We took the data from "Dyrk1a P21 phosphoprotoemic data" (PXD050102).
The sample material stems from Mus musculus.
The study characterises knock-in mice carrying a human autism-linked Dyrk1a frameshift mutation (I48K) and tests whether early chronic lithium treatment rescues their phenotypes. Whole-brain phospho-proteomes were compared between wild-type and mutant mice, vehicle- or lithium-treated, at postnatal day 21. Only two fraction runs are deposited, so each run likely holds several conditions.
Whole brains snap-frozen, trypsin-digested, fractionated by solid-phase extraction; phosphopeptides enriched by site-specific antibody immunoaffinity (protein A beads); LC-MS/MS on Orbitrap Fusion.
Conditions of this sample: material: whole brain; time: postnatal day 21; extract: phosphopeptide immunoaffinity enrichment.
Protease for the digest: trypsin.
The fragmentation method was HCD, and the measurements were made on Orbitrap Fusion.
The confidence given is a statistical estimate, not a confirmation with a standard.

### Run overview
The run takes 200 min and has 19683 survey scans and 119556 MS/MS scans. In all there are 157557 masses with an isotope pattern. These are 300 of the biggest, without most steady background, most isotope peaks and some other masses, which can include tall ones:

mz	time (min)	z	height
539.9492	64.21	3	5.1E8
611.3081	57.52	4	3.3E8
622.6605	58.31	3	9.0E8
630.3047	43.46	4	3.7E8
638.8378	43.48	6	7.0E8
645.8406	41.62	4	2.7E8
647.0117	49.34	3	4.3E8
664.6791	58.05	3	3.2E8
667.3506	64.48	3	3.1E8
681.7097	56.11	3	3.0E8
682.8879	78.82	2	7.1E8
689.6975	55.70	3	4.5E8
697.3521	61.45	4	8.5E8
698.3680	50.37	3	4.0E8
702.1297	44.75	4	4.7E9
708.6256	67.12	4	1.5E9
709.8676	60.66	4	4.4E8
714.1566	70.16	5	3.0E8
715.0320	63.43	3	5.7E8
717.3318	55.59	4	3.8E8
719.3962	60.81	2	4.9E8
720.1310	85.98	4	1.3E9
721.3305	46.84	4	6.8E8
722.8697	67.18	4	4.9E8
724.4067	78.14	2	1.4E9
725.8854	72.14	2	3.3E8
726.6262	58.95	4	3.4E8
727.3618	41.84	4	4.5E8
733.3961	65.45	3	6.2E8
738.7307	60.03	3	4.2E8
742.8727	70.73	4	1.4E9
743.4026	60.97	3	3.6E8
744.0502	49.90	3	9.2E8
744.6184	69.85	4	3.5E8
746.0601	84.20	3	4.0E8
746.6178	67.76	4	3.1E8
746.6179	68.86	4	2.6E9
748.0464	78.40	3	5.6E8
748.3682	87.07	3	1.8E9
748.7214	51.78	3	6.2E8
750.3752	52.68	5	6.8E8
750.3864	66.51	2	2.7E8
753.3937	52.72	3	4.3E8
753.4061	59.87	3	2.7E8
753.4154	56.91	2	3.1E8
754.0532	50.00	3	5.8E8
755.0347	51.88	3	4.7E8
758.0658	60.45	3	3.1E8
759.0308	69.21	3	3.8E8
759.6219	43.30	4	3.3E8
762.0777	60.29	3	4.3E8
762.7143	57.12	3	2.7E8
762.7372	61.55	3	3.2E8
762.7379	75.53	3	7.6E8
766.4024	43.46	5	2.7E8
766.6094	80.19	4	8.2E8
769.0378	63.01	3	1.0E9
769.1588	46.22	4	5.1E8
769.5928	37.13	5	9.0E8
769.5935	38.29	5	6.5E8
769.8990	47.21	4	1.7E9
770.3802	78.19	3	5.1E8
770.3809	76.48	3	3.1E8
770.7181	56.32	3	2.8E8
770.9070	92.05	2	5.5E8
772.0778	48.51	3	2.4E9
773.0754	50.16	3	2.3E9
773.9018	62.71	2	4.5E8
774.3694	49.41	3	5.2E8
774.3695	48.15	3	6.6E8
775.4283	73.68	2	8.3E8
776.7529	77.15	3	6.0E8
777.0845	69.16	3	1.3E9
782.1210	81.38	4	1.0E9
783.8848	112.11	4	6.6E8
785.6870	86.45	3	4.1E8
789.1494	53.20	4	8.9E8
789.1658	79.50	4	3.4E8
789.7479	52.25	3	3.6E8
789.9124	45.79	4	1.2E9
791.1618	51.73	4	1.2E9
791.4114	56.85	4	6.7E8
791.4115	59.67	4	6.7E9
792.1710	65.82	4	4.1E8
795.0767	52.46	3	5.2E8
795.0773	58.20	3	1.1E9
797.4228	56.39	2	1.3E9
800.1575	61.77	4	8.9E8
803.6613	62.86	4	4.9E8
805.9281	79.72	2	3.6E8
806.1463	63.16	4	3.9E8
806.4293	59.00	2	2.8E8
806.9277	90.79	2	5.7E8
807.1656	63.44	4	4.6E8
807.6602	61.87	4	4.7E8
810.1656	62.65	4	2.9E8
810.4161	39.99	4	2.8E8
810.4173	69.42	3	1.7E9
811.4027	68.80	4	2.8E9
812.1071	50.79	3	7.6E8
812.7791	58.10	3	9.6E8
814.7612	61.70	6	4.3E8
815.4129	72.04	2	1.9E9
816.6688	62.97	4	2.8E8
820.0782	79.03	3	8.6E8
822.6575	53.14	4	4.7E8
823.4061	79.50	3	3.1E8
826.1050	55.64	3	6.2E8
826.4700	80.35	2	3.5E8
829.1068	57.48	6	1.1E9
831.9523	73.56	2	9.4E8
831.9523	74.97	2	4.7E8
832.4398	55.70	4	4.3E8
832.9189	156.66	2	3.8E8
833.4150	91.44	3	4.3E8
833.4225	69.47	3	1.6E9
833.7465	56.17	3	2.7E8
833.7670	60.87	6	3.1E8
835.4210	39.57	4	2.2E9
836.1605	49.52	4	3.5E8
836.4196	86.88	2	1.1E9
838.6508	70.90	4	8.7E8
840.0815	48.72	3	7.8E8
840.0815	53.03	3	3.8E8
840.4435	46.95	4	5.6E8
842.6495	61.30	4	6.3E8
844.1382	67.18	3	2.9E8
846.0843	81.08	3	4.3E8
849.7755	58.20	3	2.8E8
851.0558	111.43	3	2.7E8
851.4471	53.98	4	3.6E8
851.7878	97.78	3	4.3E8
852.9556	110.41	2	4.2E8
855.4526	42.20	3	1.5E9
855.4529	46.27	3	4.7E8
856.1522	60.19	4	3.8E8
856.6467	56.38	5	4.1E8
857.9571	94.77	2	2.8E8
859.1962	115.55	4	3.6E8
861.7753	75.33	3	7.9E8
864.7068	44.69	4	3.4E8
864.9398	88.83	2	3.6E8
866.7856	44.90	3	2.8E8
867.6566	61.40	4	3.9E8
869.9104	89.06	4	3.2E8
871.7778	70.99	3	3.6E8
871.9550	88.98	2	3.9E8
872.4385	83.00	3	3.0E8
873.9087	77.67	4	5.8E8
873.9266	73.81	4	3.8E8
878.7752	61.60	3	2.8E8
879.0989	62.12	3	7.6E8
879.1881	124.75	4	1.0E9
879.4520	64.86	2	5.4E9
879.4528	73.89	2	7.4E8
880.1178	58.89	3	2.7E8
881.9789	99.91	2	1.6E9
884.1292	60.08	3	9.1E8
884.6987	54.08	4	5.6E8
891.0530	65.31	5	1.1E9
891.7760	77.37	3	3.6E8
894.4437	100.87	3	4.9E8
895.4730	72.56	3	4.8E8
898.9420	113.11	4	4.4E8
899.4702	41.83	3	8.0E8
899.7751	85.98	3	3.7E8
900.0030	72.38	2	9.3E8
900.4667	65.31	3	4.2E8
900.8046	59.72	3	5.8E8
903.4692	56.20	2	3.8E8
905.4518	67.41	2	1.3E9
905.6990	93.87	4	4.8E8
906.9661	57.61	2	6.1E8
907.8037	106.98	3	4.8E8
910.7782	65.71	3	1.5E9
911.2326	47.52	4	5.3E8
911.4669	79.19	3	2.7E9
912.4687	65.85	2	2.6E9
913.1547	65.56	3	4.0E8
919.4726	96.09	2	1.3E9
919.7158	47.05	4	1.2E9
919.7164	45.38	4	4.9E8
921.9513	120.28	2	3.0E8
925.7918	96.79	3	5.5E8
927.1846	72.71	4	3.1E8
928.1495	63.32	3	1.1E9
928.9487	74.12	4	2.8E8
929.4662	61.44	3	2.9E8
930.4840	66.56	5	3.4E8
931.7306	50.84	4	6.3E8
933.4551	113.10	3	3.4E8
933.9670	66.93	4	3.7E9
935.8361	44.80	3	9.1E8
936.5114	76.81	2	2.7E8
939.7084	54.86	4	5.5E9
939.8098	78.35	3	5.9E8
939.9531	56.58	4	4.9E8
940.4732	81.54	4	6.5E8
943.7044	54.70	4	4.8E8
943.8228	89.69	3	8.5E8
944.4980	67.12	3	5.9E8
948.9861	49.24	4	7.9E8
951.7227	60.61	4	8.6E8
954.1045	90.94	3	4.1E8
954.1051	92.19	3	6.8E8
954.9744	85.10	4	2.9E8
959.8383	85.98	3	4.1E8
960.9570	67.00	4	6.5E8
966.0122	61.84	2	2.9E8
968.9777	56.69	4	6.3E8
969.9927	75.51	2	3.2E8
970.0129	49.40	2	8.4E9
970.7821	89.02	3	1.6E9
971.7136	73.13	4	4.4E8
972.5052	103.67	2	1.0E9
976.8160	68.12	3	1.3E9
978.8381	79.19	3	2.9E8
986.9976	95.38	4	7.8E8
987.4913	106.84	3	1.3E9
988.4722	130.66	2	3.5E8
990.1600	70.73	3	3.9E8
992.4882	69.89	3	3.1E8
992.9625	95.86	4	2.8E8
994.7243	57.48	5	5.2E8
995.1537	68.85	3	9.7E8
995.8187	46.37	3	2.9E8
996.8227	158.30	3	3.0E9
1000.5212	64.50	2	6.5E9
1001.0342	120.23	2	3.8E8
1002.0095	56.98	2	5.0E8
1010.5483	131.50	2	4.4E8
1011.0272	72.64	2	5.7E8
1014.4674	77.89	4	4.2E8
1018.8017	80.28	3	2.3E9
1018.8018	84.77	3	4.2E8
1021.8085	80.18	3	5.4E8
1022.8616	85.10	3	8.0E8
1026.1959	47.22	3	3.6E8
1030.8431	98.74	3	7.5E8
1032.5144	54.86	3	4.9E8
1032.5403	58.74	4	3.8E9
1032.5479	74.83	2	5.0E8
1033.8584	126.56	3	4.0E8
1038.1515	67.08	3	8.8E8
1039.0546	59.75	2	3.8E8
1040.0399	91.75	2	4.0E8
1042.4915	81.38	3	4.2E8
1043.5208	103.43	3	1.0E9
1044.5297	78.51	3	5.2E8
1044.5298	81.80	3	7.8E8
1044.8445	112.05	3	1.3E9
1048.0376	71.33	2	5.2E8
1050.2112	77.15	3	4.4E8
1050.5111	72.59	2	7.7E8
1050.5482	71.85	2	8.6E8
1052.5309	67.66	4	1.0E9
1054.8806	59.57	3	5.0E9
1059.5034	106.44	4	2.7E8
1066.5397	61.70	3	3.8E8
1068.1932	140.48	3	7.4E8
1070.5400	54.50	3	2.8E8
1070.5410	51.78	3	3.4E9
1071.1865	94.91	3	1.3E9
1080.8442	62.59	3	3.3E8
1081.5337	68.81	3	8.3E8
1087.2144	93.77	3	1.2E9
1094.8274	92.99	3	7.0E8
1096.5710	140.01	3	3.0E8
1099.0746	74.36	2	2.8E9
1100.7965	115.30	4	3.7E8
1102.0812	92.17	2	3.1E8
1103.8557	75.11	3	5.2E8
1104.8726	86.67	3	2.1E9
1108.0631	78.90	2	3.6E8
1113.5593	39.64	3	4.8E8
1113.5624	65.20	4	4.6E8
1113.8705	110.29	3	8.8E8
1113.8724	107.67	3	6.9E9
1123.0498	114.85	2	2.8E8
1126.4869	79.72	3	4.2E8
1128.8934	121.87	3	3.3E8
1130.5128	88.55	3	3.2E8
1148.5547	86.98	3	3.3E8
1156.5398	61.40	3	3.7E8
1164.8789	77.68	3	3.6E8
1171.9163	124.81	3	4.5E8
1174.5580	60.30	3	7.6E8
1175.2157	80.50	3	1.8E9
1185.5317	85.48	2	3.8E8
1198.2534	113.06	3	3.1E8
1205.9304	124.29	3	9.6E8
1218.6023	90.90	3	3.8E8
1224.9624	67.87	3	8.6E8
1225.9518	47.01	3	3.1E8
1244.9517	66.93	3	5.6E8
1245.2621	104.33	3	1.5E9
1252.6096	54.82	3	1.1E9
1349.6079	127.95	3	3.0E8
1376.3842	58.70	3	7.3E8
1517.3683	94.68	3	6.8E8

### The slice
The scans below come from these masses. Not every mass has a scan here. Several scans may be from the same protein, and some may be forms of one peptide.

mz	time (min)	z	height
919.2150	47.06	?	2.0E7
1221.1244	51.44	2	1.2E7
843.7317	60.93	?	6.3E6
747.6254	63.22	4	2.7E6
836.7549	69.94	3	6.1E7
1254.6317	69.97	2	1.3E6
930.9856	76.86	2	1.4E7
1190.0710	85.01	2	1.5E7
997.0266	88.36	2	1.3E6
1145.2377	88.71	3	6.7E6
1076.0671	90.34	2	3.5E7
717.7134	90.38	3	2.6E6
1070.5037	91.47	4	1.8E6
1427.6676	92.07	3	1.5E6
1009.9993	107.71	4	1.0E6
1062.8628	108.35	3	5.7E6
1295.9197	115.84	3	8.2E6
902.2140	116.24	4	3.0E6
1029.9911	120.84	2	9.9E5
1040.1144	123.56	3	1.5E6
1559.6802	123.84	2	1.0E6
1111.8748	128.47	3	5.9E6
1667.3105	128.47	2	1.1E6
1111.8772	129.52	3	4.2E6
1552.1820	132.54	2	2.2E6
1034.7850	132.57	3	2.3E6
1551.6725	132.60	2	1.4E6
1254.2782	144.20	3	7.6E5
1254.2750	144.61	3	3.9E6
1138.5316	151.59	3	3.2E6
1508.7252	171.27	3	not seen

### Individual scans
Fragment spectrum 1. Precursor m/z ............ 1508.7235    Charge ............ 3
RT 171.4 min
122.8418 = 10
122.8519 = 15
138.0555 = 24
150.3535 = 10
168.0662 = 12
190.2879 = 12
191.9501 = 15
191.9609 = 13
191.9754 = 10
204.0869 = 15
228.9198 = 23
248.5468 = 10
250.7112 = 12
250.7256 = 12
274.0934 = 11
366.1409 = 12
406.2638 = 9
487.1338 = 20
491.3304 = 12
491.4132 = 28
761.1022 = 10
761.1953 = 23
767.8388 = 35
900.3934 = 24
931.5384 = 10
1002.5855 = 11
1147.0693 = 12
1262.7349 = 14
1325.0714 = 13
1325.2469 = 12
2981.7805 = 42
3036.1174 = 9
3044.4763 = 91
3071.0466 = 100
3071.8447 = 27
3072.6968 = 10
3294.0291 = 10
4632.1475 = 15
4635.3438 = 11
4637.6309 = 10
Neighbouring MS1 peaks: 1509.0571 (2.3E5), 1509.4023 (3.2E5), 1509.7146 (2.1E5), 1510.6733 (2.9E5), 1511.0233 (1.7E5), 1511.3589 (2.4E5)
Explained peaks: 1262.73 [b9], 1002.59 [b7], 931.54 [b6], 406.26 [b1]
Assignment: (+304.21)-TPDSLIAFIPGQPS(+79.97)PIPEVSEES(+79.97)EEEEPK(+304.21)S(+79.97)APLR
Probability: 20%
Could also be: (+304.21)-TPDSLIAFIPGQPS(+79.97)PIPEVS(+79.97)EESEEEEPK(+304.21)S(+79.97)APLR, 20%; (+304.21)-TPDSLIAFIPGQPS(+79.97)PIPEVS(+79.97)EES(+79.97)EEEEPK(+304.21)SAPLR, 5%; (+304.21)-TPDSLIAFIPGQPSPIPEVS(+79.97)EES(+79.97)EEEEPK(+304.21)S(+79.97)APLR, 5%; none of these, 50%
Positional isomers that this scan does not fully resolve.
Source protein: 480-kDa ankyrinG (Ank3, W6PPR4), if the peptide is right

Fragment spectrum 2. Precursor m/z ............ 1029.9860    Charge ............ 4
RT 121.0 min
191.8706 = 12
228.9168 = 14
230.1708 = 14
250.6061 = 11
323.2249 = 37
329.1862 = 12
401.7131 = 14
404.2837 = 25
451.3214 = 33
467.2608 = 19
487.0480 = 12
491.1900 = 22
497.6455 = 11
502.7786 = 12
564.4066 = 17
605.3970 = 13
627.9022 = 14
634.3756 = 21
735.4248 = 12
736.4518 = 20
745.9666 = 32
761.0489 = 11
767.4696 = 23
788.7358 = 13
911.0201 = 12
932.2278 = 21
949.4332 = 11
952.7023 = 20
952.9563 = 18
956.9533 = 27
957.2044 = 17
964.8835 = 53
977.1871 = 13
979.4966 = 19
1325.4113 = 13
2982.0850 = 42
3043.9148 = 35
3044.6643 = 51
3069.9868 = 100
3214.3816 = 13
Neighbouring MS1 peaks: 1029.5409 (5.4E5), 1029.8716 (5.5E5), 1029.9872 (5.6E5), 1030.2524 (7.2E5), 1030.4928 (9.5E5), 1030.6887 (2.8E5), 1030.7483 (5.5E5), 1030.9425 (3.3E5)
Explained peaks: 451.32 [y1], 467.26 [b5++], 401.71 [b4-H2O++], 605.40 [y3], 329.19 [b3++], 502.78 [b6++]
Assignment: (+304.21)-HQSYLALDETETS(+79.97)PTK(+304.21)S(+79.97)PDSLEFS(+79.97)PGK(+304.21)
Probability: 20%
Could also be: (+304.21)-HQSYLALDETETS(+79.97)PTK(+304.21)SPDS(+79.97)LEFS(+79.97)PGK(+304.21), 5%; (+304.21)-HQSYLALDETETSPTK(+304.21)S(+79.97)PDS(+79.97)LEFS(+79.97)PGK(+304.21), 5%; none of these, 70%
Positional isomers that this scan does not fully resolve.
Source protein: 480-kDa ankyrinG (Ank3, W6PPR4), if the peptide is right

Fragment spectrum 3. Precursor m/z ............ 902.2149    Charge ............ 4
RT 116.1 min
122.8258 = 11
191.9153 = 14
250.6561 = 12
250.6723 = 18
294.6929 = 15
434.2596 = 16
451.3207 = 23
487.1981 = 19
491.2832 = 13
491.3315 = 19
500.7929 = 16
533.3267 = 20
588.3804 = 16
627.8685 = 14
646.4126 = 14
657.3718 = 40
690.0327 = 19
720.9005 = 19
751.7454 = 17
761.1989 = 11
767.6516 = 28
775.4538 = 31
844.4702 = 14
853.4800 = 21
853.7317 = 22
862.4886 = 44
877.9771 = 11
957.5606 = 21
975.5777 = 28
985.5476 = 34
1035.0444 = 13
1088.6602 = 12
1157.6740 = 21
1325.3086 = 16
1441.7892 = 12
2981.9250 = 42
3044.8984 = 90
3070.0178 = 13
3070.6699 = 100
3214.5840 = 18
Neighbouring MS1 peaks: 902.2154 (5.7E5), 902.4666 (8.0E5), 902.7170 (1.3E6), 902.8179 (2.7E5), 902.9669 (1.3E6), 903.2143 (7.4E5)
Explained peaks: 862.49 [b5], 985.55 [y13-H3PO4++], 775.45 [b4], 975.58 [b6], 451.32 [y1], 957.56 [b6-H2O], 1157.67 [b8-H3PO4], 533.33 [b2], 690.03 [y13+++], 434.26 [b1], 500.79 [y6++], 588.38 [y2], 294.69 [y2++], 844.47 [b5-H2O], 646.41 [b3], 1088.66 [b7]
Assignment: (+304.21)-EVLESILS(+79.97)PGEPGDQK(+304.21)AS(+79.97)PTDVHK(+304.21)
Probability: 98%
Could also be: -
Source protein: Phostensin (Ppp1r18, Q8BQ30)

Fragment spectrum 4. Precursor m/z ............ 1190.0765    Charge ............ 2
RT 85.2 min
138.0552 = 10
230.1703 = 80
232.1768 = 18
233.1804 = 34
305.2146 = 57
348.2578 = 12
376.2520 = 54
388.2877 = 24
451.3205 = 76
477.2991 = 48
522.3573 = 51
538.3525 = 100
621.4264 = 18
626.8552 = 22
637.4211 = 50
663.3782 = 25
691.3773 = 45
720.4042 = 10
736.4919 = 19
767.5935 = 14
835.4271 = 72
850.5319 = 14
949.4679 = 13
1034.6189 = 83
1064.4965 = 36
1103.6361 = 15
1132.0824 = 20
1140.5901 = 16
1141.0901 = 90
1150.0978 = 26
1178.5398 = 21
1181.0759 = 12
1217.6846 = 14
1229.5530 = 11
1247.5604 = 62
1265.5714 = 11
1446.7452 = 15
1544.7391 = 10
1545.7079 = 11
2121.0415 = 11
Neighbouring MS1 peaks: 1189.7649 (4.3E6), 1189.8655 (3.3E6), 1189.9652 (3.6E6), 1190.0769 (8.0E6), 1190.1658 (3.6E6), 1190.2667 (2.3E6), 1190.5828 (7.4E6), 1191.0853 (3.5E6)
Explained peaks: 538.35 [y2], 1141.09 [prec-H3PO4++], 1034.62 [y7], 451.32 [y1], 835.43 [b5], 1247.56 [b10-H3PO4], 305.21 [intact tag], 376.25 [b1], 637.42 [y3], 477.30 [b2], 1064.50 [b8], 663.38 [b3], 1178.54 [b9], 736.49 [y4], 1103.64 [y8-H3PO4], 1446.75 [y12-H3PO4], 850.53 [y5], 1217.68 [y9-H3PO4], 949.47 [b7], 1181.08 [prec-H2O++], 348.26 [a1], 720.40 [b4], 1544.74 [y12]
Assignment: (+304.21)-ATWGDGGDNS(+79.97)PSNVVSK(+304.21)
Probability: 90%
Could also be: (+304.21)-ATWGDGGDNSPS(+79.97)NVVSK(+304.21), 10%
Positional isomers that this scan does not fully resolve.
Source protein: Synaptosomal-associated protein 23 (Snap23, O09044)

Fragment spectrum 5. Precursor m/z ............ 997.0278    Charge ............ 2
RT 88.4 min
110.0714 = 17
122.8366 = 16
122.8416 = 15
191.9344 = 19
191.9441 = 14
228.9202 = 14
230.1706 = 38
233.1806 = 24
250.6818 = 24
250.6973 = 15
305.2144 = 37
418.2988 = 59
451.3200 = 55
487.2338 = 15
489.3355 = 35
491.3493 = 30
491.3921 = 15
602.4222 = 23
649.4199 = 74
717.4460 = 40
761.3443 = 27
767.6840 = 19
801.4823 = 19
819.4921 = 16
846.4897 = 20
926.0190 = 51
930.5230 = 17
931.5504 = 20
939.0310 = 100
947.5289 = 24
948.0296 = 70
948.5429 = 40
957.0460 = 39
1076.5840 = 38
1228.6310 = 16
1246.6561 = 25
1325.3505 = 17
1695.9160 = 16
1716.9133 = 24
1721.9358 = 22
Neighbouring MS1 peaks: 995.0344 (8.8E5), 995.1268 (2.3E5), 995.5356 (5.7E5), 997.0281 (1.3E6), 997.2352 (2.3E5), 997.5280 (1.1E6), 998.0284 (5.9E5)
Explained peaks: 649.42 [y3], 948.03 [prec-H3PO4++], 418.30 [b1], 451.32 [y1], 717.45 [b4], 1076.58 [b7], 305.21 [intact tag], 489.34 [b2], 1246.66 [b9-H3PO4], 947.53 [b6], 602.42 [b3], 846.49 [b5], 819.49 [y5-H3PO4]
Assignment: (+304.21)-LALDETETS(+79.97)PTK(+304.21)
Probability: 95%
Could also be: -
Source protein: 480-kDa ankyrinG (Ank3, W6PPR4)

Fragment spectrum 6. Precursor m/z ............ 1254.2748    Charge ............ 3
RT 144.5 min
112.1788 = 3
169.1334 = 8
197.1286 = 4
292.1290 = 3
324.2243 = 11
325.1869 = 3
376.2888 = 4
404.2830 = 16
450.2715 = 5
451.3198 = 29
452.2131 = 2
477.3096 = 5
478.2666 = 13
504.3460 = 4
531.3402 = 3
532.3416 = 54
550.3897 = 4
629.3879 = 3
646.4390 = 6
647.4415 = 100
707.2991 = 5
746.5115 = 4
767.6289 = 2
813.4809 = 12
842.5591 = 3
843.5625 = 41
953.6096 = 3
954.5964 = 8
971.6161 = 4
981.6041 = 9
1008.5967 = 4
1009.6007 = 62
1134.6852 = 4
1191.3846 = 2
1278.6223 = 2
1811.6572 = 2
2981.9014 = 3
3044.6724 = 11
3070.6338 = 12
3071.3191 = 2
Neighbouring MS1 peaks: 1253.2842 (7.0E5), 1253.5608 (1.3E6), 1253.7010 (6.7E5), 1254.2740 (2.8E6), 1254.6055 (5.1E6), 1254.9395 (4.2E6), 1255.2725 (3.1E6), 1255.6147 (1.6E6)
Explained peaks: 647.44 [y3], 1009.60 [b7], 532.34 [b2], 843.56 [y5], 451.32 [y1], 404.28 [b1], 478.27 [internal PPSPV], 813.48 [b5], 324.22 [y3++], 981.60 [a7], 954.60 [y6-NH3], 169.13 [internal PV-CO], 197.13 [internal PV], 1134.69 [y7], 376.29 [a1], 746.51 [y4], 550.39 [y2], 971.62 [y6], 504.35 [a2], 292.13 [internal YQ], 629.39 [b3], 325.19 [internal QPV], 452.21 [internal PPGAE]
Assignment: (+304.21)-VQPPSPVPPGAEASDS(+79.97)SDDES(+79.97)LYQPVPVK(+304.21)
Probability: 15%
Could also be: (+304.21)-VQPPSPVPPGAEAS(+79.97)DSSDDES(+79.97)LYQPVPVK(+304.21), 15%; (+304.21)-VQPPSPVPPGAEASDSS(+79.97)DDES(+79.97)LYQPVPVK(+304.21), 15%; (+304.21)-VQPPSPVPPGAEAS(+79.97)DSS(+79.97)DDESLYQPVPVK(+304.21), 10%; none of these, 45%
Positional isomers that this scan does not fully resolve.
Source protein: 480-kDa ankyrinG (Ank3, W6PPR4), if the peptide is right

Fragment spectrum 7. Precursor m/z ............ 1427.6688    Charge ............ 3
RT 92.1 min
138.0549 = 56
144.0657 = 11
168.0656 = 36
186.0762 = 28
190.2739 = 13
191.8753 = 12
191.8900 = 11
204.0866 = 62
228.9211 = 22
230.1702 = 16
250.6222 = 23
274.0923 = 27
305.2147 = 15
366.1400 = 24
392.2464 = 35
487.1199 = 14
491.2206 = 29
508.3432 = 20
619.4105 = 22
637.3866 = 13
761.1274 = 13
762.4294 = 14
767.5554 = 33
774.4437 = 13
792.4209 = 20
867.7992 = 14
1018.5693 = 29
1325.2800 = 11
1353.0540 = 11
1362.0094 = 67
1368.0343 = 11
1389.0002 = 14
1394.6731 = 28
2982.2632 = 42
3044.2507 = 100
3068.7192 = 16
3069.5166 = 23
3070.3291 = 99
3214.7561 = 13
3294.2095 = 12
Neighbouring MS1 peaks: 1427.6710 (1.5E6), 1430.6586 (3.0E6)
Explained peaks: none
Assignment: unknown

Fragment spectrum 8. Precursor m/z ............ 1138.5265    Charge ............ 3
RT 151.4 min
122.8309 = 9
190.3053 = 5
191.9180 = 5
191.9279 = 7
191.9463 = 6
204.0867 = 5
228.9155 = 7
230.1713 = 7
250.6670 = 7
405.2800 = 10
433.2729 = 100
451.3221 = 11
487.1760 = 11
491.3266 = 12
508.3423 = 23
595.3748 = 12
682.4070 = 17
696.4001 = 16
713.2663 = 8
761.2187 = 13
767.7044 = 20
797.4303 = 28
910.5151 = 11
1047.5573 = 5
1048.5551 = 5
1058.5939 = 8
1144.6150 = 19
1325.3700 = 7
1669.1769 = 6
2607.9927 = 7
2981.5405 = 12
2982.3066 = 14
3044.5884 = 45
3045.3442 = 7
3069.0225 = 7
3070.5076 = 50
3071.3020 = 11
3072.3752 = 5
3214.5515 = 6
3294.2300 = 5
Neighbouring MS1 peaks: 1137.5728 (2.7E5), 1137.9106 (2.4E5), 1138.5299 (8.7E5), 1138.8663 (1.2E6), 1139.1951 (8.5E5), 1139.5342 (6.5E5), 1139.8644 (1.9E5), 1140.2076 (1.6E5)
Explained peaks: 433.27 [b1], 797.43 [y5], 508.34 [y2], 1144.62 [y8], 682.41 [y4], 696.40 [b4-H3PO4], 595.37 [y3], 910.52 [y6], 451.32 [y1], 405.28 [a1]
Assignment: (+304.21)-QPPS(+79.97)PQGS(+79.97)PEDDTLEQVSFLDSSGK(+304.21)
Probability: 80%
Could also be: (+304.21)-QPPS(+79.97)PQGSPEDDT(+79.97)LEQVSFLDSSGK(+304.21), 5%; none of these, 15%
Positional isomers that this scan does not fully resolve.
Source protein: 480-kDa ankyrinG (Ank3, W6PPR4)

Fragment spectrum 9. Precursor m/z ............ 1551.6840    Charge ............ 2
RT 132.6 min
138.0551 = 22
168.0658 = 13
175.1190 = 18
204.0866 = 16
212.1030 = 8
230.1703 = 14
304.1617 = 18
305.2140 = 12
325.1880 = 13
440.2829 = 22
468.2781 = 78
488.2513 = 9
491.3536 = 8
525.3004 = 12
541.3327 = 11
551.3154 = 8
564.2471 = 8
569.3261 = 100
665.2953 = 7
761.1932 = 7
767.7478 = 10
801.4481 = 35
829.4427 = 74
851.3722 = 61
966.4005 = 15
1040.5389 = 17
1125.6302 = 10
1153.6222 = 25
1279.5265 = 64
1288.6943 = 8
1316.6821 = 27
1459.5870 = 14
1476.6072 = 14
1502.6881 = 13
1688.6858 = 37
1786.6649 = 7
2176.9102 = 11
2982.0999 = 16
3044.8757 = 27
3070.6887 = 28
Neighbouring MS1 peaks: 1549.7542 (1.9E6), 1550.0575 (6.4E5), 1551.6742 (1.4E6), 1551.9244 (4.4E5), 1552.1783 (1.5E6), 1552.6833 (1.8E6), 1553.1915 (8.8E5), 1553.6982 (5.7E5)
Explained peaks: 569.33 [b2], 468.28 [b1], 829.44 [b4], 1279.53 [y10], 851.37 [y6], 1688.69 [y14-H3PO4], 801.45 [a4], 1316.68 [b8], 1153.62 [b7], 440.28 [a1], 304.16 [y2], 175.12 [y1], 1040.54 [b6], 966.40 [y7], 1476.61 [y12-H3PO4], 325.19 [internal PNL], 1502.69 [prec-H3PO4++], 305.21 [intact tag], 541.33 [a2], 1125.63 [a7], 488.25 [internal YPNL], 212.10 [internal PN], 1288.69 [a8], 551.32 [b2-H2O], 564.25 [y4], 665.30 [y5], 1786.66 [y14]
Assignment: (+304.21)-YTPYPNLYPDQS(+79.97)PSEDWTMEER
Probability: 99%
Could also be: -
Source protein: H(+)/Cl(-) exchange transporter 6 (Clcn6, O35454)

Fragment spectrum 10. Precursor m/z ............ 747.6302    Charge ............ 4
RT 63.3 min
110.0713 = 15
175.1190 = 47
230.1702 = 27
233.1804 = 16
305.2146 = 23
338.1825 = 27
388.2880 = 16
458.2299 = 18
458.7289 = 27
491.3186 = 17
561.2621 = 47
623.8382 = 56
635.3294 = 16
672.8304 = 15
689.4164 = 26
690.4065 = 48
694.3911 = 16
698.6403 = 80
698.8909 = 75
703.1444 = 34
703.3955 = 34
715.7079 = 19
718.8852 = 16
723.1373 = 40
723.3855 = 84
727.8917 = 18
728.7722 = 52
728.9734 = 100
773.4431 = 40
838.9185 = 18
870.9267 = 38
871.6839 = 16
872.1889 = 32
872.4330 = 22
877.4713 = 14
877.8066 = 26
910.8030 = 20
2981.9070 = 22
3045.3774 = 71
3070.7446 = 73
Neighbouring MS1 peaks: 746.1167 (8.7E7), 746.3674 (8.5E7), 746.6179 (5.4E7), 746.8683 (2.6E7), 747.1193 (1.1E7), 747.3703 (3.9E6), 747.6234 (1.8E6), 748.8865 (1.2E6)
Explained peaks: 723.39 [prec-H3PO4++++ isotope], 623.84 [y9-H3PO4++], 690.41 [b7++], 175.12 [y1], 561.26 [y5], 723.14 [prec-H3PO4++++], 773.44 [b9-H3PO4++], 689.42 [b4], 305.21 [intact tag], 672.83 [y9++]
Assignment: (+304.21)-VGLDEEK(+304.21)PS(+79.97)PSK(+304.21)S(+79.97)PSSDR
Probability: 85%
Could also be: (+304.21)-VGLDEEK(+304.21)PS(+79.97)PS(+79.97)K(+304.21)SPSSDR, 5%
Positional isomers that this scan does not fully resolve.
Source protein: 480-kDa ankyrinG (Ank3, W6PPR4)

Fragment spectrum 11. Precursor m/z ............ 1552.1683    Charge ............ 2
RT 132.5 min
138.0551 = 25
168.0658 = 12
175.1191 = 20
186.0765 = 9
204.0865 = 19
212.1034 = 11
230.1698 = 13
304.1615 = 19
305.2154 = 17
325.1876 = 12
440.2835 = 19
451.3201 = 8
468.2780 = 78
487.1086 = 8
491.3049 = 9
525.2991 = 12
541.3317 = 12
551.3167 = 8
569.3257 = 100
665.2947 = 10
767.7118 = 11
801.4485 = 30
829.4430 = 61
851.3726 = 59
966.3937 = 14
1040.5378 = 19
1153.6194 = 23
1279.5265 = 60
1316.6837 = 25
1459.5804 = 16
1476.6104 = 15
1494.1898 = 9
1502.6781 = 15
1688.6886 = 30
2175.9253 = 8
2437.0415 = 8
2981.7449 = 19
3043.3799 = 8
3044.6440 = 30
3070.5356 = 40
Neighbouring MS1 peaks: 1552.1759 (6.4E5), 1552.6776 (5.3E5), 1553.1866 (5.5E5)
Explained peaks: 569.33 [b2], 468.28 [b1], 829.44 [b4], 1279.53 [y10], 851.37 [y6], 1688.69 [y14-H3PO4], 801.45 [a4], 1316.68 [b8], 1153.62 [b7], 175.12 [y1], 440.28 [a1], 1040.54 [b6], 304.16 [y2], 305.22 [intact tag], 1476.61 [y12-H3PO4], 1502.68 [prec-H3PO4++], 966.39 [y7], 541.33 [a2], 325.19 [internal PNL], 212.10 [internal PN], 665.29 [y5], 551.32 [b2-H2O], 2175.93 [y18-H3PO4]
Assignment: (+304.21)-YTPYPNLYPDQS(+79.97)PSEDWTMEER selected as M+1
Probability: 99%
Could also be: -
Source protein: H(+)/Cl(-) exchange transporter 6 (Clcn6, O35454)

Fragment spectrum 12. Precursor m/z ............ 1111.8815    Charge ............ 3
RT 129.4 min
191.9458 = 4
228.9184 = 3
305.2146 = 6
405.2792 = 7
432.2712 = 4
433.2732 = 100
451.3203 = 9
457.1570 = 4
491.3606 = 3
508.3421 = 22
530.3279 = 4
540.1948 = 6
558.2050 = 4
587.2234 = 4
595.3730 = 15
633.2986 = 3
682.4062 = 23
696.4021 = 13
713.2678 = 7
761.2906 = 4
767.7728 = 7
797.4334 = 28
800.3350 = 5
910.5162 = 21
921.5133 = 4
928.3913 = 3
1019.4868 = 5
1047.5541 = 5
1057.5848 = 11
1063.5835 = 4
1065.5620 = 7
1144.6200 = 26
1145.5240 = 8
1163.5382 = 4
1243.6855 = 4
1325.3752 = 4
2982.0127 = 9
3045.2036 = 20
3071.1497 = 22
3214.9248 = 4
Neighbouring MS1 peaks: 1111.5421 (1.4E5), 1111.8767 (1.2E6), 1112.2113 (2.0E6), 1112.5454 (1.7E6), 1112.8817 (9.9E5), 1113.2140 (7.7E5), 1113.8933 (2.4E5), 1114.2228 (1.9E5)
Explained peaks: 433.27 [b1], 797.43 [y5], 1144.62 [y8], 682.41 [y4], 508.34 [y2], 910.52 [y6], 595.37 [y3], 696.40 [b4-H3PO4], 1057.58 [y7], 451.32 [y1], 1145.52 [b8-H2O], 1065.56 [b8-H3PO4], 405.28 [a1], 305.21 [intact tag], 1019.49 [b6], 1243.69 [y9], 558.21 [internal PEDDT], 921.51 [b6-H3PO4], 457.16 [internal PEDD], 1163.54 [b8], 530.33 [b2], 587.22 [internal PPS(+79.97)PQ]
Assignment: (+304.21)-QPPS(+79.97)PQGSPEDDTLEQVSFLDSSGK(+304.21)
Probability: 99%
Could also be: -
Source protein: 480-kDa ankyrinG (Ank3, W6PPR4)

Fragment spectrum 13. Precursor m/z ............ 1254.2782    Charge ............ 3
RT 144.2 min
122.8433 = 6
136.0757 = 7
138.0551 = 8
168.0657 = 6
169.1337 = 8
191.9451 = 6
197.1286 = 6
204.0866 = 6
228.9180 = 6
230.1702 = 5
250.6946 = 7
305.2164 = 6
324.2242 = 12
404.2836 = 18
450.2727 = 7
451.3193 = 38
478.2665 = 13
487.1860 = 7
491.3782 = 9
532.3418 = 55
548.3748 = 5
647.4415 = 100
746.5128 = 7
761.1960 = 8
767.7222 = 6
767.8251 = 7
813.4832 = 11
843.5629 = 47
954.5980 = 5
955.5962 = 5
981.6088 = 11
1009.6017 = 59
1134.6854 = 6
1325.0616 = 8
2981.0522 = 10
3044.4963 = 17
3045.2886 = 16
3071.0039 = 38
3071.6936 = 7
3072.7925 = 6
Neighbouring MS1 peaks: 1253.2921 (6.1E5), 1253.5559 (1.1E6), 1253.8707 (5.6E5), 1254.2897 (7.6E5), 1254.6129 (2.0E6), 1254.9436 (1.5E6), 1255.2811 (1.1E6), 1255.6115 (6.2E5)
Explained peaks: 647.44 [y3], 1009.60 [b7], 532.34 [b2], 843.56 [y5], 451.32 [y1], 404.28 [b1], 478.27 [internal PPSPV], 324.22 [y3++], 981.61 [a7], 813.48 [b5], 169.13 [internal PV-CO], 746.51 [y4], 136.08 [immonium Y], 1134.69 [y7], 305.22 [intact tag], 197.13 [internal PV], 954.60 [y6-NH3], 955.60 [y6-NH3 isotope]
Assignment: (+304.21)-VQPPSPVPPGAEAS(+79.97)DSSDDES(+79.97)LYQPVPVK(+304.21)
Probability: 15%
Could also be: (+304.21)-VQPPSPVPPGAEASDSS(+79.97)DDES(+79.97)LYQPVPVK(+304.21), 15%; (+304.21)-VQPPSPVPPGAEASDS(+79.97)SDDES(+79.97)LYQPVPVK(+304.21), 15%; (+304.21)-VQPPSPVPPGAEAS(+79.97)DS(+79.97)SDDESLYQPVPVK(+304.21), 15%; none of these, 40%
Positional isomers that this scan does not fully resolve.
Source protein: 480-kDa ankyrinG (Ank3, W6PPR4), if the peptide is right

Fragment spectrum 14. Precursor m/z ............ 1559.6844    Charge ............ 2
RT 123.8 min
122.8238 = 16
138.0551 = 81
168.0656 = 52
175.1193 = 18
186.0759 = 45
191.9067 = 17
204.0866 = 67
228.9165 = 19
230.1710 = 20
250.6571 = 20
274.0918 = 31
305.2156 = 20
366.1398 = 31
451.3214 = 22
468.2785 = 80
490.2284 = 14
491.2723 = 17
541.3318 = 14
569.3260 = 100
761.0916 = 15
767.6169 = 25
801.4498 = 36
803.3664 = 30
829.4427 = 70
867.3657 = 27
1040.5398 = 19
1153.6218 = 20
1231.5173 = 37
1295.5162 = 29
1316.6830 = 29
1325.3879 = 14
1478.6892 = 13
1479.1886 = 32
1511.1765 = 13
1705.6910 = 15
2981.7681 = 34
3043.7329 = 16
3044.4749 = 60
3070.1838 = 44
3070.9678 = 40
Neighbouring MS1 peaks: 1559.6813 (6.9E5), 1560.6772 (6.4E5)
Relative to scan 9, the neutral mass is about 16.00 Da heavier. Shared peaks include scan 9's b1, b2, b4, b6, b7, b8 and y1. Moved by the same mass: that scan's y6 to 867.37, y10 to 1295.52.
Explained peaks: 569.33 [b2], 468.28 [b1], 829.44 [b4], 1231.52 [y10-CH4SO], 801.45 [a4], 803.37 [y6-CH4SO], 1316.68 [b8], 1295.52 [y10], 867.37 [y6], 1153.62 [b7], 305.22 [intact tag], 1040.54 [b6], 175.12 [y1], 541.33 [a2]
Assignment: (+304.21)-YTPYPNLYPDQS(+79.97)PSEDWTM(+15.99)EER
Probability: 85%
Could also be: none of these, 15%
Source protein: H(+)/Cl(-) exchange transporter 6 (Clcn6, O35454)

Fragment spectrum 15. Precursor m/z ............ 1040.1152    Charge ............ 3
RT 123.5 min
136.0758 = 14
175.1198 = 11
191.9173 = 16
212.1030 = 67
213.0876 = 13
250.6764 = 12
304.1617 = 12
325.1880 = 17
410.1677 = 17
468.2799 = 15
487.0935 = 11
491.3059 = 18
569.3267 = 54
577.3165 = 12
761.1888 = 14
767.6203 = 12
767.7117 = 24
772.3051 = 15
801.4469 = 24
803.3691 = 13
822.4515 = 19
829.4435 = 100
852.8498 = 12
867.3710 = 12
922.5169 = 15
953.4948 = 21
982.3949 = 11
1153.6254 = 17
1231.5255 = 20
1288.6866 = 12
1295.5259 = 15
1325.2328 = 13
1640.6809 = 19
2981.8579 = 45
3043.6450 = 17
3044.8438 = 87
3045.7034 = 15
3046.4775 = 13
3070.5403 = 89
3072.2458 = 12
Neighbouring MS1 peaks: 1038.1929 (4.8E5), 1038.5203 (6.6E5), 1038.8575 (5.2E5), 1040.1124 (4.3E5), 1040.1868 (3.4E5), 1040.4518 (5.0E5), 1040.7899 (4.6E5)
Same neutral mass as scan 14, in a different charge state and at about the same time. Recurring here: scan 14's b1, b2, b4, b7, y1, y6 and y10.
Explained peaks: 829.44 [b4], 569.33 [b2], 801.45 [a4], 1231.53 [y10-CH4SO], 1153.63 [b7], 325.19 [internal PNL], 468.28 [b1], 1295.53 [y10], 136.08 [immonium Y], 803.37 [y6-CH4SO], 867.37 [y6], 304.16 [y2], 852.85 [y14-H3PO4++], 175.12 [y1], 982.39 [y7]
Assignment: (+304.21)-YTPYPNLYPDQS(+79.97)PSEDWTM(+15.99)EER
Probability: 85%
Could also be: none of these, 15%
Source protein: H(+)/Cl(-) exchange transporter 6 (Clcn6, O35454)

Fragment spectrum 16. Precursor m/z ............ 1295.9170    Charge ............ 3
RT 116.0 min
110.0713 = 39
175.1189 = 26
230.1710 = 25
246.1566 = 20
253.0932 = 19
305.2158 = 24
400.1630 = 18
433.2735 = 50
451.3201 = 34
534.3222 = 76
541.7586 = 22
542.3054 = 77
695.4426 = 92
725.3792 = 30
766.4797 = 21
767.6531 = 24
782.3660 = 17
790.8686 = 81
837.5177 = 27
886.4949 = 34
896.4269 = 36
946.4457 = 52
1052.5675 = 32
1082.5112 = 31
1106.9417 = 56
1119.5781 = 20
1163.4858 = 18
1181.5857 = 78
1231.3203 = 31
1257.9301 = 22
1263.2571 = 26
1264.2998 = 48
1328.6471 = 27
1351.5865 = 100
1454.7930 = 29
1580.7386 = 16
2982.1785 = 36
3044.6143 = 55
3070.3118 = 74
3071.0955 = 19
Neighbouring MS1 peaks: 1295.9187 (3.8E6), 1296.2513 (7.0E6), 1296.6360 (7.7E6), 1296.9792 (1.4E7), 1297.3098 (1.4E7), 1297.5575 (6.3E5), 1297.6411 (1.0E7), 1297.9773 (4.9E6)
Explained peaks: 790.87 [b11++], 1181.59 [b8], 542.31 [y5], 946.45 [b14++], 110.07 [immonium H], 1082.51 [b7], 725.38 [b4], 1328.65 [b9], 175.12 [y1], 1263.26 [prec-H3PO4+++], 305.22 [intact tag], 246.16 [y2], 400.16 [internal FHD], 782.37 [b11-NH3++], 1580.74 [b11]
Assignment: (+304.21)-SFADENNVFHDPVDGWQNETPSGSLES(+79.97)PAQAR
Probability: 70%
Could also be: (+304.21)-SFADENNVFHDPVDGWQNETPSGS(+79.97)LESPAQAR, 5%; (+304.21)-SFADENNVFHDPVDGWQNETPS(+79.97)GSLESPAQAR, 5%; (+304.21)-SFADENNVFHDPVDGWQNET(+79.97)PSGSLESPAQAR, 5%
Positional isomers that this scan does not fully resolve.
Source protein: 480-kDa ankyrinG (Ank3, W6PPR4)

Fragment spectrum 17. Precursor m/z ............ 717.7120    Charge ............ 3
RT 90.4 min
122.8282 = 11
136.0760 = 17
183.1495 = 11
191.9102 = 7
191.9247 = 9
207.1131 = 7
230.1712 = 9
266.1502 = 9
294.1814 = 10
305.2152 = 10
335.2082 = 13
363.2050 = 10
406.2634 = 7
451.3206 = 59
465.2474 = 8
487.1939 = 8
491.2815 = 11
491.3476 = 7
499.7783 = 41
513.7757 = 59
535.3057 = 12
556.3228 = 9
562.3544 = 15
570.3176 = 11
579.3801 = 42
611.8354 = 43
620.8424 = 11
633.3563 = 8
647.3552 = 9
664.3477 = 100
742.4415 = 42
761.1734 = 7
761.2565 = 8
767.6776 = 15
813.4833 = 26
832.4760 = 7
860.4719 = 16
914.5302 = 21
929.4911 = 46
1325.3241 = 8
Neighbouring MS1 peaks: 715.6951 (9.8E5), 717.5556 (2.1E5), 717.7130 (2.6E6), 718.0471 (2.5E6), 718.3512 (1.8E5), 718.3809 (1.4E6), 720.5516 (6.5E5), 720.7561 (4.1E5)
Explained peaks: 664.35 [b3], 451.32 [y1], 929.49 [b6-H3PO4], 579.38 [y2], 742.44 [y3], 813.48 [y4], 914.53 [y5], 136.08 [immonium Y], 860.47 [b5], 562.35 [y2-NH3], 535.31 [b2], 305.22 [intact tag], 406.26 [b1], 832.48 [a5]
Assignment: (+304.21)-TEEPVS(+79.97)PLTAYQK(+304.21)
Probability: 99%
Could also be: -
Source protein: 480-kDa ankyrinG (Ank3, W6PPR4)

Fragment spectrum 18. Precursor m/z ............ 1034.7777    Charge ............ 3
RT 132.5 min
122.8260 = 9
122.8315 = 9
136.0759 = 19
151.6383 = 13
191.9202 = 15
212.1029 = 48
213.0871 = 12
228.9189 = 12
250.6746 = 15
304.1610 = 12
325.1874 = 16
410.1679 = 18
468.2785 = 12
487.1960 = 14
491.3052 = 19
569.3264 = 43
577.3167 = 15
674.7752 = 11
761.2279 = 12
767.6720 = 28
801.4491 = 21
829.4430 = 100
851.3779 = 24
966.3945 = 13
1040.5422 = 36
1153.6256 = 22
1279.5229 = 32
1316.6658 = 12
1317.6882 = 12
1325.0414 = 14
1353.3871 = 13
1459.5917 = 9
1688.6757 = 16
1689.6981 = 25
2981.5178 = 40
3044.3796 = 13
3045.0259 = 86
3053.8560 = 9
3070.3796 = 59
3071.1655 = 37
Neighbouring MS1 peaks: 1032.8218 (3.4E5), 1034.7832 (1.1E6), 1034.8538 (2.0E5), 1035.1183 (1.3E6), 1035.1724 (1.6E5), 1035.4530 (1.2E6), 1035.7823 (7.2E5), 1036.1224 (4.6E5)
The same neutral mass as scan 9, in a different charge state and at about the same time. Recurring here: scan 9's b4, b6, b7, b8, y2, y6, y7 and y10.
Explained peaks: 829.44 [b4], 569.33 [b2], 1040.54 [b6], 1279.52 [y10], 851.38 [y6], 1153.63 [b7], 801.45 [a4], 136.08 [immonium Y], 325.19 [internal PNL], 1688.68 [y14-H3PO4], 966.39 [y7], 468.28 [b1], 304.16 [y2], 1316.67 [b8], 674.78 [y11-H3PO4++]
Assignment: (+304.21)-YTPYPNLYPDQS(+79.97)PSEDWTMEER
Probability: 90%
Could also be: -
Source protein: H(+)/Cl(-) exchange transporter 6 (Clcn6, O35454)

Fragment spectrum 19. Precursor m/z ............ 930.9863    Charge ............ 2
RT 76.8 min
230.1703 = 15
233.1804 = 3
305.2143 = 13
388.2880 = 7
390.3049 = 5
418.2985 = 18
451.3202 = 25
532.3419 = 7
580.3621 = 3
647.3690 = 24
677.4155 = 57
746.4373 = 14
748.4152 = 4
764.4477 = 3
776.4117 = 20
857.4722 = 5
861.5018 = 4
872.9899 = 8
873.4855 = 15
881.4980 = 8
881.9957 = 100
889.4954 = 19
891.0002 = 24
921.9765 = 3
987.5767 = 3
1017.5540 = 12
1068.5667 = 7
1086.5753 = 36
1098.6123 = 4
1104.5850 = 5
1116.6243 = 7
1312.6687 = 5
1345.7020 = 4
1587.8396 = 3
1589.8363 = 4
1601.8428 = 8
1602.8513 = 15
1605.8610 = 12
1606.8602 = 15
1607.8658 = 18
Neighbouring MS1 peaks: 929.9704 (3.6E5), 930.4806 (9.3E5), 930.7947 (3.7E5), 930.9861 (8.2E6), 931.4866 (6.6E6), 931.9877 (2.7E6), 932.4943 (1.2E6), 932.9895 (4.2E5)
Explained peaks: 882.00 [prec-H3PO4++], 677.42 [y3], 1086.58 [b7-H3PO4], 451.32 [y1], 647.37 [b3], 776.41 [b4], 889.50 [b5], 418.30 [b1], 746.44 [y4-H3PO4], 305.21 [intact tag], 1017.55 [b6], 1116.62 [y7-H3PO4], 532.34 [b2], 1312.67 [b9-H3PO4], 390.30 [a1], 861.50 [a5], 748.42 [a4], 1345.70 [y9-H3PO4], 580.36 [y2], 987.58 [y6-H3PO4], 921.98 [prec-H2O++]
Assignment: (+304.21)-LNDELQS(+79.97)PEK(+304.21)
Probability: 99%
Could also be: -
Source protein: 480-kDa ankyrinG (Ank3, W6PPR4)

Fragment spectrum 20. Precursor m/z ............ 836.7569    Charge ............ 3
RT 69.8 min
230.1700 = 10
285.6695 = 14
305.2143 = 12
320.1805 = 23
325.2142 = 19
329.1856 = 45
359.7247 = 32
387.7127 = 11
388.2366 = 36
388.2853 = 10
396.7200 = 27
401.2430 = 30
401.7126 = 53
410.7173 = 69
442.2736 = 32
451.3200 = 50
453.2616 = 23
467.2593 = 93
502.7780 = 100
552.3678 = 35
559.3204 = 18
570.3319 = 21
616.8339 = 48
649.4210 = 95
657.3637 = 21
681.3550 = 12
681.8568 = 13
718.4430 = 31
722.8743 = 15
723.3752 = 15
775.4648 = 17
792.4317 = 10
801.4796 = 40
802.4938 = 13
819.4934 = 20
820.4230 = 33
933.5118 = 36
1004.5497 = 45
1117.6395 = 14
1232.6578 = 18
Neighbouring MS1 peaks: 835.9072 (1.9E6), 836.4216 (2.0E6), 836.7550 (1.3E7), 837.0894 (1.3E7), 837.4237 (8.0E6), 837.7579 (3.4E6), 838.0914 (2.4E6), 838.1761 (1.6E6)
Relative to scan 5, the neutral mass is about 515.21 Da heavier. The peaks in common include scan 5's y1 and y3. Shifted by that mass: that scan's b1 to 933.51 (b5 here), b2 to 1004.55 (b6 here), b3 to 1117.64 (b7 here), b4 to 1232.66 (b8 here).
Explained peaks: 502.78 [b6++], 649.42 [y3], 467.26 [b5++], 410.72 [b4++], 401.71 [b4-H2O++], 451.32 [y1], 616.83 [b8++], 329.19 [b3++], 1004.55 [b6], 933.51 [b5], 552.37 [y2], 820.42 [b4], 359.72 [y4-H3PO4++], 442.27 [b1], 718.44 [y4-H3PO4], 320.18 [b3-H2O++], 570.33 [b2], 657.36 [b3], 819.49 [y5-H3PO4], 325.21 [y3++], 1232.66 [b8], 559.32 [b7++], 723.38 [b10-H2O++ isotope], 722.87 [b10-H2O++], 1117.64 [b7], 285.67 [b2++], 681.86 [b9++ isotope], 305.21 [intact tag], 681.36 [b9++], 792.43 [a4]
Assignment: (+304.21)-HQSYLALDETETS(+79.97)PTK(+304.21)
Probability: 95%
Could also be: -
Source protein: 480-kDa ankyrinG (Ank3, W6PPR4)

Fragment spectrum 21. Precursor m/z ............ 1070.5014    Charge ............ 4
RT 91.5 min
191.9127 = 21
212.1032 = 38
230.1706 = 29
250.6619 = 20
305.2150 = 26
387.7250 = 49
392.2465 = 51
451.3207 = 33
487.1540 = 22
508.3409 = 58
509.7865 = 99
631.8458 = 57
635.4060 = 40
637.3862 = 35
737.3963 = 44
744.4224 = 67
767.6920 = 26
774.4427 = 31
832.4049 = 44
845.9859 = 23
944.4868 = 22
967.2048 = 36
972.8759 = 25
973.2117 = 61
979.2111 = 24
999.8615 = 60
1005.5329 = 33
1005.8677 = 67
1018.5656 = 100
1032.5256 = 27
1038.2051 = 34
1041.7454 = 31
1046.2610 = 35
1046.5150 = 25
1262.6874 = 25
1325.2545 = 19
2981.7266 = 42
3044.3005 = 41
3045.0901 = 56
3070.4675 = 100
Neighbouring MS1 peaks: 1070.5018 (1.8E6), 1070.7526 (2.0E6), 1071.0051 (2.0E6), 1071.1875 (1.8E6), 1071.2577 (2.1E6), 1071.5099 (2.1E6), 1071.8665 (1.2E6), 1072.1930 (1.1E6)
Explained peaks: 1018.57 [y6], 509.79 [y6++], 744.42 [b5-H3PO4], 508.34 [y2], 631.85 [y8++], 392.25 [b1], 387.73 [y4++], 832.40 [b13-H3PO4++], 737.40 [y10++], 212.10 [internal PN], 637.39 [y3], 451.32 [y1], 774.44 [y4], 305.22 [intact tag], 1262.69 [y8], 944.49 [y14++]
Assignment: (+304.21)-SPATT(+79.97)PDTTPART(+79.97)PTDESTPTSEPNPFPFHEGK(+304.21)
Probability: 40%
Could also be: (+304.21)-SPATT(+79.97)PDTT(+79.97)PARTPTDESTPTSEPNPFPFHEGK(+304.21), 15%; (+304.21)-SPAT(+79.97)TPDTTPART(+79.97)PTDESTPTSEPNPFPFHEGK(+304.21), 15%; (+304.21)-SPAT(+79.97)TPDTT(+79.97)PARTPTDESTPTSEPNPFPFHEGK(+304.21), 5%; none of these, 25%
Positional isomers that this scan does not fully resolve.
Source protein: 480-kDa ankyrinG (Ank3, W6PPR4), if the peptide is right

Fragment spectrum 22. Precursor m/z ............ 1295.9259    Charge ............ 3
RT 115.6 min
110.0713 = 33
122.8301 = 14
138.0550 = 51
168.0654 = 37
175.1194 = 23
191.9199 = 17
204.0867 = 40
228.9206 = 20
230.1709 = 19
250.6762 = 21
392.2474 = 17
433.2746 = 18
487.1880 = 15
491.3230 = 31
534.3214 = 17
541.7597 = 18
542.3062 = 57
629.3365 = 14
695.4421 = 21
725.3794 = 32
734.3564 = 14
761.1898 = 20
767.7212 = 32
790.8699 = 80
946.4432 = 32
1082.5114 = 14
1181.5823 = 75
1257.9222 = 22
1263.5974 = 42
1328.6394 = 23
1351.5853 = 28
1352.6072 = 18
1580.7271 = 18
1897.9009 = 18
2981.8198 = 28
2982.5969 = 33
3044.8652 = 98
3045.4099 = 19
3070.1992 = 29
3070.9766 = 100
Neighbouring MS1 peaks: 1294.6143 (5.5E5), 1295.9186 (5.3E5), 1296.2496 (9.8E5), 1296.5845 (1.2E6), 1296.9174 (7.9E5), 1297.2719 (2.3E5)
Explained peaks: 790.87 [b11++], 1181.58 [b8], 542.31 [y5], 110.07 [immonium H], 946.44 [b14++], 725.38 [b4], 175.12 [y1], 1328.64 [b9], 1580.73 [b11], 1352.61 [b21++], 392.25 [b1], 1082.51 [b7], 629.34 [y6]
Assignment: (+304.21)-SFADENNVFHDPVDGWQNETPSGS(+79.97)LESPAQAR
Probability: 35%
Could also be: (+304.21)-SFADENNVFHDPVDGWQNETPS(+79.97)GSLESPAQAR, 30%; (+304.21)-SFADENNVFHDPVDGWQNET(+79.97)PSGSLESPAQAR, 20%; (+304.21)-SFADENNVFHDPVDGWQNETPSGSLES(+79.97)PAQAR, 5%
Positional isomers that this scan does not fully resolve.
Source protein: 480-kDa ankyrinG (Ank3, W6PPR4)

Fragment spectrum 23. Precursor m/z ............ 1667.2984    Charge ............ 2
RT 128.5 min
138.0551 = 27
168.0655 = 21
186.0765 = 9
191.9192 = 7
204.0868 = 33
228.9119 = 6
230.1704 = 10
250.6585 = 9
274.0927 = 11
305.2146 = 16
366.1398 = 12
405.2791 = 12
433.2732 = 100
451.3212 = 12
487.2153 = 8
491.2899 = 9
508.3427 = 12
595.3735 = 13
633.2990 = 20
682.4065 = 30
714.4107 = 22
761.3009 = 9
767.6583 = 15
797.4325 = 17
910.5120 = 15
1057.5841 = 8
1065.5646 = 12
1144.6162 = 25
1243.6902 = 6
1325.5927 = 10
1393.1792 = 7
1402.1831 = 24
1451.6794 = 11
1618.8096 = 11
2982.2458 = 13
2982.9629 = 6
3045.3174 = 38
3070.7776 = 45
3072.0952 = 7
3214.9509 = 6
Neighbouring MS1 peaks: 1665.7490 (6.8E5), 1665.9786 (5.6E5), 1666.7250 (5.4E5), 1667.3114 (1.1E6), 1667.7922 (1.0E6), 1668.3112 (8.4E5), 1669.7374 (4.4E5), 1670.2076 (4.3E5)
Same neutral mass as scan 12, in a different charge state. A modification may sit on another residue here, which would move the fragments between the two sites. Recurring here: scan 12's y2, y3, y4, y5, y6, y7, y8 and y9.
Explained peaks: 433.27 [b1], 682.41 [y4], 1144.62 [y8], 1402.18 [y24-H3PO4++], 714.41 [b4], 797.43 [y5], 305.21 [intact tag], 910.51 [y6], 595.37 [y3], 405.28 [a1], 1065.56 [b8-H3PO4], 451.32 [y1], 508.34 [y2], 1057.58 [y7], 1243.69 [y9]
Assignment: (+304.21)-QPPSPQGS(+79.97)PEDDTLEQVSFLDSSGK(+304.21)
Probability: 95%
Could also be: -
Source protein: 480-kDa ankyrinG (Ank3, W6PPR4)

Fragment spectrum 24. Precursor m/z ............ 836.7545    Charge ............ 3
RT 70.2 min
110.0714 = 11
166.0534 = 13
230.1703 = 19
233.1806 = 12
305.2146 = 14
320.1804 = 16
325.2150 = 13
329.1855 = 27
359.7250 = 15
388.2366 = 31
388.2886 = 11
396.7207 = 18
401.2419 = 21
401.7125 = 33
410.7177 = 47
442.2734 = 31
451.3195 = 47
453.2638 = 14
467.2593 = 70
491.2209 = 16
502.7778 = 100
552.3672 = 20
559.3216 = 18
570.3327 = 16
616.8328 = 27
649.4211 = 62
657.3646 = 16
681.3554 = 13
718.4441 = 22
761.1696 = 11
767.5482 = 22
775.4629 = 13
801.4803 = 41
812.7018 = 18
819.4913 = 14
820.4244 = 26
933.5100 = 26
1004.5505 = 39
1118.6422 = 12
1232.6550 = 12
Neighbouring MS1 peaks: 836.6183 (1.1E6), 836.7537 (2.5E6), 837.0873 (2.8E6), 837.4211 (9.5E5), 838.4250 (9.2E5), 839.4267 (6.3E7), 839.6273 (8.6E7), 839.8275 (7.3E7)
Same precursor as scan 20 and at about the same time. The peaks in common include scan 20's b7++, b8, b8++, b9++, y1, y2, y3 and y3++.
Explained peaks: 502.78 [b6++], 467.26 [b5++], 649.42 [y3], 410.72 [b4++], 451.32 [y1], 1004.55 [b6], 401.71 [b4-H2O++], 442.27 [b1], 329.19 [b3++], 616.83 [b8++], 820.42 [b4], 933.51 [b5], 718.44 [y4-H3PO4], 552.37 [y2], 559.32 [b7++], 657.36 [b3], 320.18 [b3-H2O++], 570.33 [b2], 359.73 [y4-H3PO4++], 305.21 [intact tag], 819.49 [y5-H3PO4], 681.36 [b9++], 325.22 [y3++], 1232.66 [b8], 110.07 [immonium H]
Assignment: (+304.21)-HQSYLALDETETS(+79.97)PTK(+304.21)
Probability: 98%
Could also be: -
Source protein: 480-kDa ankyrinG (Ank3, W6PPR4)

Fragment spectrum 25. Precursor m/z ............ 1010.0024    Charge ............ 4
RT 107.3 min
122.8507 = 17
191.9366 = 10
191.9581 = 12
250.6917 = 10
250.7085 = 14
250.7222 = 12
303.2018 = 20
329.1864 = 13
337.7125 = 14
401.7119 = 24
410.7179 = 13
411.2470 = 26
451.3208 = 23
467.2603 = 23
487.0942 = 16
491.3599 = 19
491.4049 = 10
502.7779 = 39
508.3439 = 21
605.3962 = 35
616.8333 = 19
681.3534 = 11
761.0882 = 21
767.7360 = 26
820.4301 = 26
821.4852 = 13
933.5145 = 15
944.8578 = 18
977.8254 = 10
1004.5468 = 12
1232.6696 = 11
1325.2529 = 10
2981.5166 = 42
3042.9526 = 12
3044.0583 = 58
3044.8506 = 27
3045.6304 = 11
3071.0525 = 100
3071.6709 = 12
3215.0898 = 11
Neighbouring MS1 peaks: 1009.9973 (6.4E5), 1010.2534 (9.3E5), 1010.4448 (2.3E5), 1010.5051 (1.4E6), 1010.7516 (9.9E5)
Explained peaks: 502.78 [b6++], 605.40 [y3], 820.43 [b4], 411.25 [y5-H3PO4++], 401.71 [b4-H2O++], 467.26 [b5++], 451.32 [y1], 508.34 [y2], 303.20 [y3++], 616.83 [b8++], 933.51 [b5], 337.71 [y4-H3PO4++], 410.72 [b4++], 329.19 [b3++], 821.49 [y5-H3PO4], 1004.55 [b6], 681.35 [b9++], 1232.67 [b8]
Assignment: (+304.21)-HQSYLALDETETS(+79.97)PTK(+304.21)SPDSLEFS(+79.97)PGK(+304.21)
Probability: 35%
Could also be: (+304.21)-HQSYLALDETETSPTK(+304.21)S(+79.97)PDSLEFS(+79.97)PGK(+304.21), 30%; (+304.21)-HQSYLALDETETSPTK(+304.21)SPDS(+79.97)LEFS(+79.97)PGK(+304.21), 10%; (+304.21)-HQSYLALDET(+79.97)ETSPTK(+304.21)SPDSLEFS(+79.97)PGK(+304.21), 5%; none of these, 20%
Positional isomers that this scan does not fully resolve.
Source protein: 480-kDa ankyrinG (Ank3, W6PPR4), if the peptide is right

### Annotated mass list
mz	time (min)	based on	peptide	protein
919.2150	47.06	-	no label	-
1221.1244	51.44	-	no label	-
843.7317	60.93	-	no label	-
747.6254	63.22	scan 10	(+304.21)-VGLDEEK(+304.21)PS(+79.97)PSK(+304.21)S(+79.97)PSSDR (site uncertain)	Ank3
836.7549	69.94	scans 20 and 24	(+304.21)-HQSYLALDETETS(+79.97)PTK(+304.21)	Ank3
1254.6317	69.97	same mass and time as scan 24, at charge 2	(+304.21)-HQSYLALDETETS(+79.97)PTK(+304.21)	Ank3
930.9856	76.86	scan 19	(+304.21)-LNDELQS(+79.97)PEK(+304.21)	Ank3
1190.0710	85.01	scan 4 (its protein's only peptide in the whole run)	(+304.21)-ATWGDGGDNS(+79.97)PSNVVSK(+304.21) (site uncertain)	Snap23 (rests on one peptide)
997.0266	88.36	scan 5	(+304.21)-LALDETETS(+79.97)PTK(+304.21)	Ank3
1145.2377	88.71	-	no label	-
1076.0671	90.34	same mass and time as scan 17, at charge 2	(+304.21)-TEEPVS(+79.97)PLTAYQK(+304.21)	Ank3
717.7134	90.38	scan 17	(+304.21)-TEEPVS(+79.97)PLTAYQK(+304.21)	Ank3
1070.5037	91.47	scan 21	(+304.21)-SPATT(+79.97)PDTTPART(+79.97)PTDESTPTSEPNPFPFHEGK(+304.21) (only a guess)	Ank3, if the peptide is right
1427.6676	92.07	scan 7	no label	-
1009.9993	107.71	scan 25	(+304.21)-HQSYLALDETETS(+79.97)PTK(+304.21)SPDSLEFS(+79.97)PGK(+304.21) (only a guess)	Ank3, if the peptide is right
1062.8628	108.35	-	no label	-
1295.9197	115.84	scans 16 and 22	(+304.21)-SFADENNVFHDPVDGWQNETPSGSLES(+79.97)PAQAR (site uncertain)	Ank3
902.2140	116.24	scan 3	(+304.21)-EVLESILS(+79.97)PGEPGDQK(+304.21)AS(+79.97)PTDVHK(+304.21)	Ppp1r18
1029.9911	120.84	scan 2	(+304.21)-HQSYLALDETETS(+79.97)PTK(+304.21)S(+79.97)PDSLEFS(+79.97)PGK(+304.21) (only a guess)	Ank3, if the peptide is right
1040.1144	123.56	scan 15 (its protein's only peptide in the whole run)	(+304.21)-YTPYPNLYPDQS(+79.97)PSEDWTM(+15.99)EER	Clcn6 (rests on one peptide)
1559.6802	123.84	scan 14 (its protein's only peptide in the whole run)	(+304.21)-YTPYPNLYPDQS(+79.97)PSEDWTM(+15.99)EER	Clcn6 (rests on one peptide)
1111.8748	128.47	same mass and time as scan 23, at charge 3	(+304.21)-QPPSPQGS(+79.97)PEDDTLEQVSFLDSSGK(+304.21)	Ank3
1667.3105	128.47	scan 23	(+304.21)-QPPSPQGS(+79.97)PEDDTLEQVSFLDSSGK(+304.21)	Ank3
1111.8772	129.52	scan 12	(+304.21)-QPPS(+79.97)PQGSPEDDTLEQVSFLDSSGK(+304.21)	Ank3
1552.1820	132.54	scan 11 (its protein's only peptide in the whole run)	(+304.21)-YTPYPNLYPDQS(+79.97)PSEDWTMEER selected as M+1	Clcn6 (rests on one peptide)
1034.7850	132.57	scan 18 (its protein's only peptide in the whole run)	(+304.21)-YTPYPNLYPDQS(+79.97)PSEDWTMEER	Clcn6 (rests on one peptide)
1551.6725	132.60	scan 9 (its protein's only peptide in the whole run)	(+304.21)-YTPYPNLYPDQS(+79.97)PSEDWTMEER	Clcn6 (rests on one peptide)
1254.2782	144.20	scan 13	(+304.21)-VQPPSPVPPGAEAS(+79.97)DSSDDES(+79.97)LYQPVPVK(+304.21) (only a guess)	Ank3, if the peptide is right
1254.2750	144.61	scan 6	(+304.21)-VQPPSPVPPGAEASDS(+79.97)SDDES(+79.97)LYQPVPVK(+304.21) (only a guess)	Ank3, if the peptide is right
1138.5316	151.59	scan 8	(+304.21)-QPPS(+79.97)PQGS(+79.97)PEDDTLEQVSFLDSSGK(+304.21) (site uncertain)	Ank3
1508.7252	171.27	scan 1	(+304.21)-TPDSLIAFIPGQPS(+79.97)PIPEVSEES(+79.97)EEEEPK(+304.21)S(+79.97)APLR (only a guess)	Ank3, if the peptide is right

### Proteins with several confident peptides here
- Scans 5, 8, 10, 12, 16, 17, 19, 20, 22, 23 and 24: 7 peptides of 480-kDa ankyrinG (Ank3, W6PPR4). These scans cover residues 2592-2601, 3018-3033, 3120-3144, 3445-3462, 4140-4171 and 4249-4261 of its 4332 residues. Scans 1, 2, 6, 13, 21 and 25 may belong here too.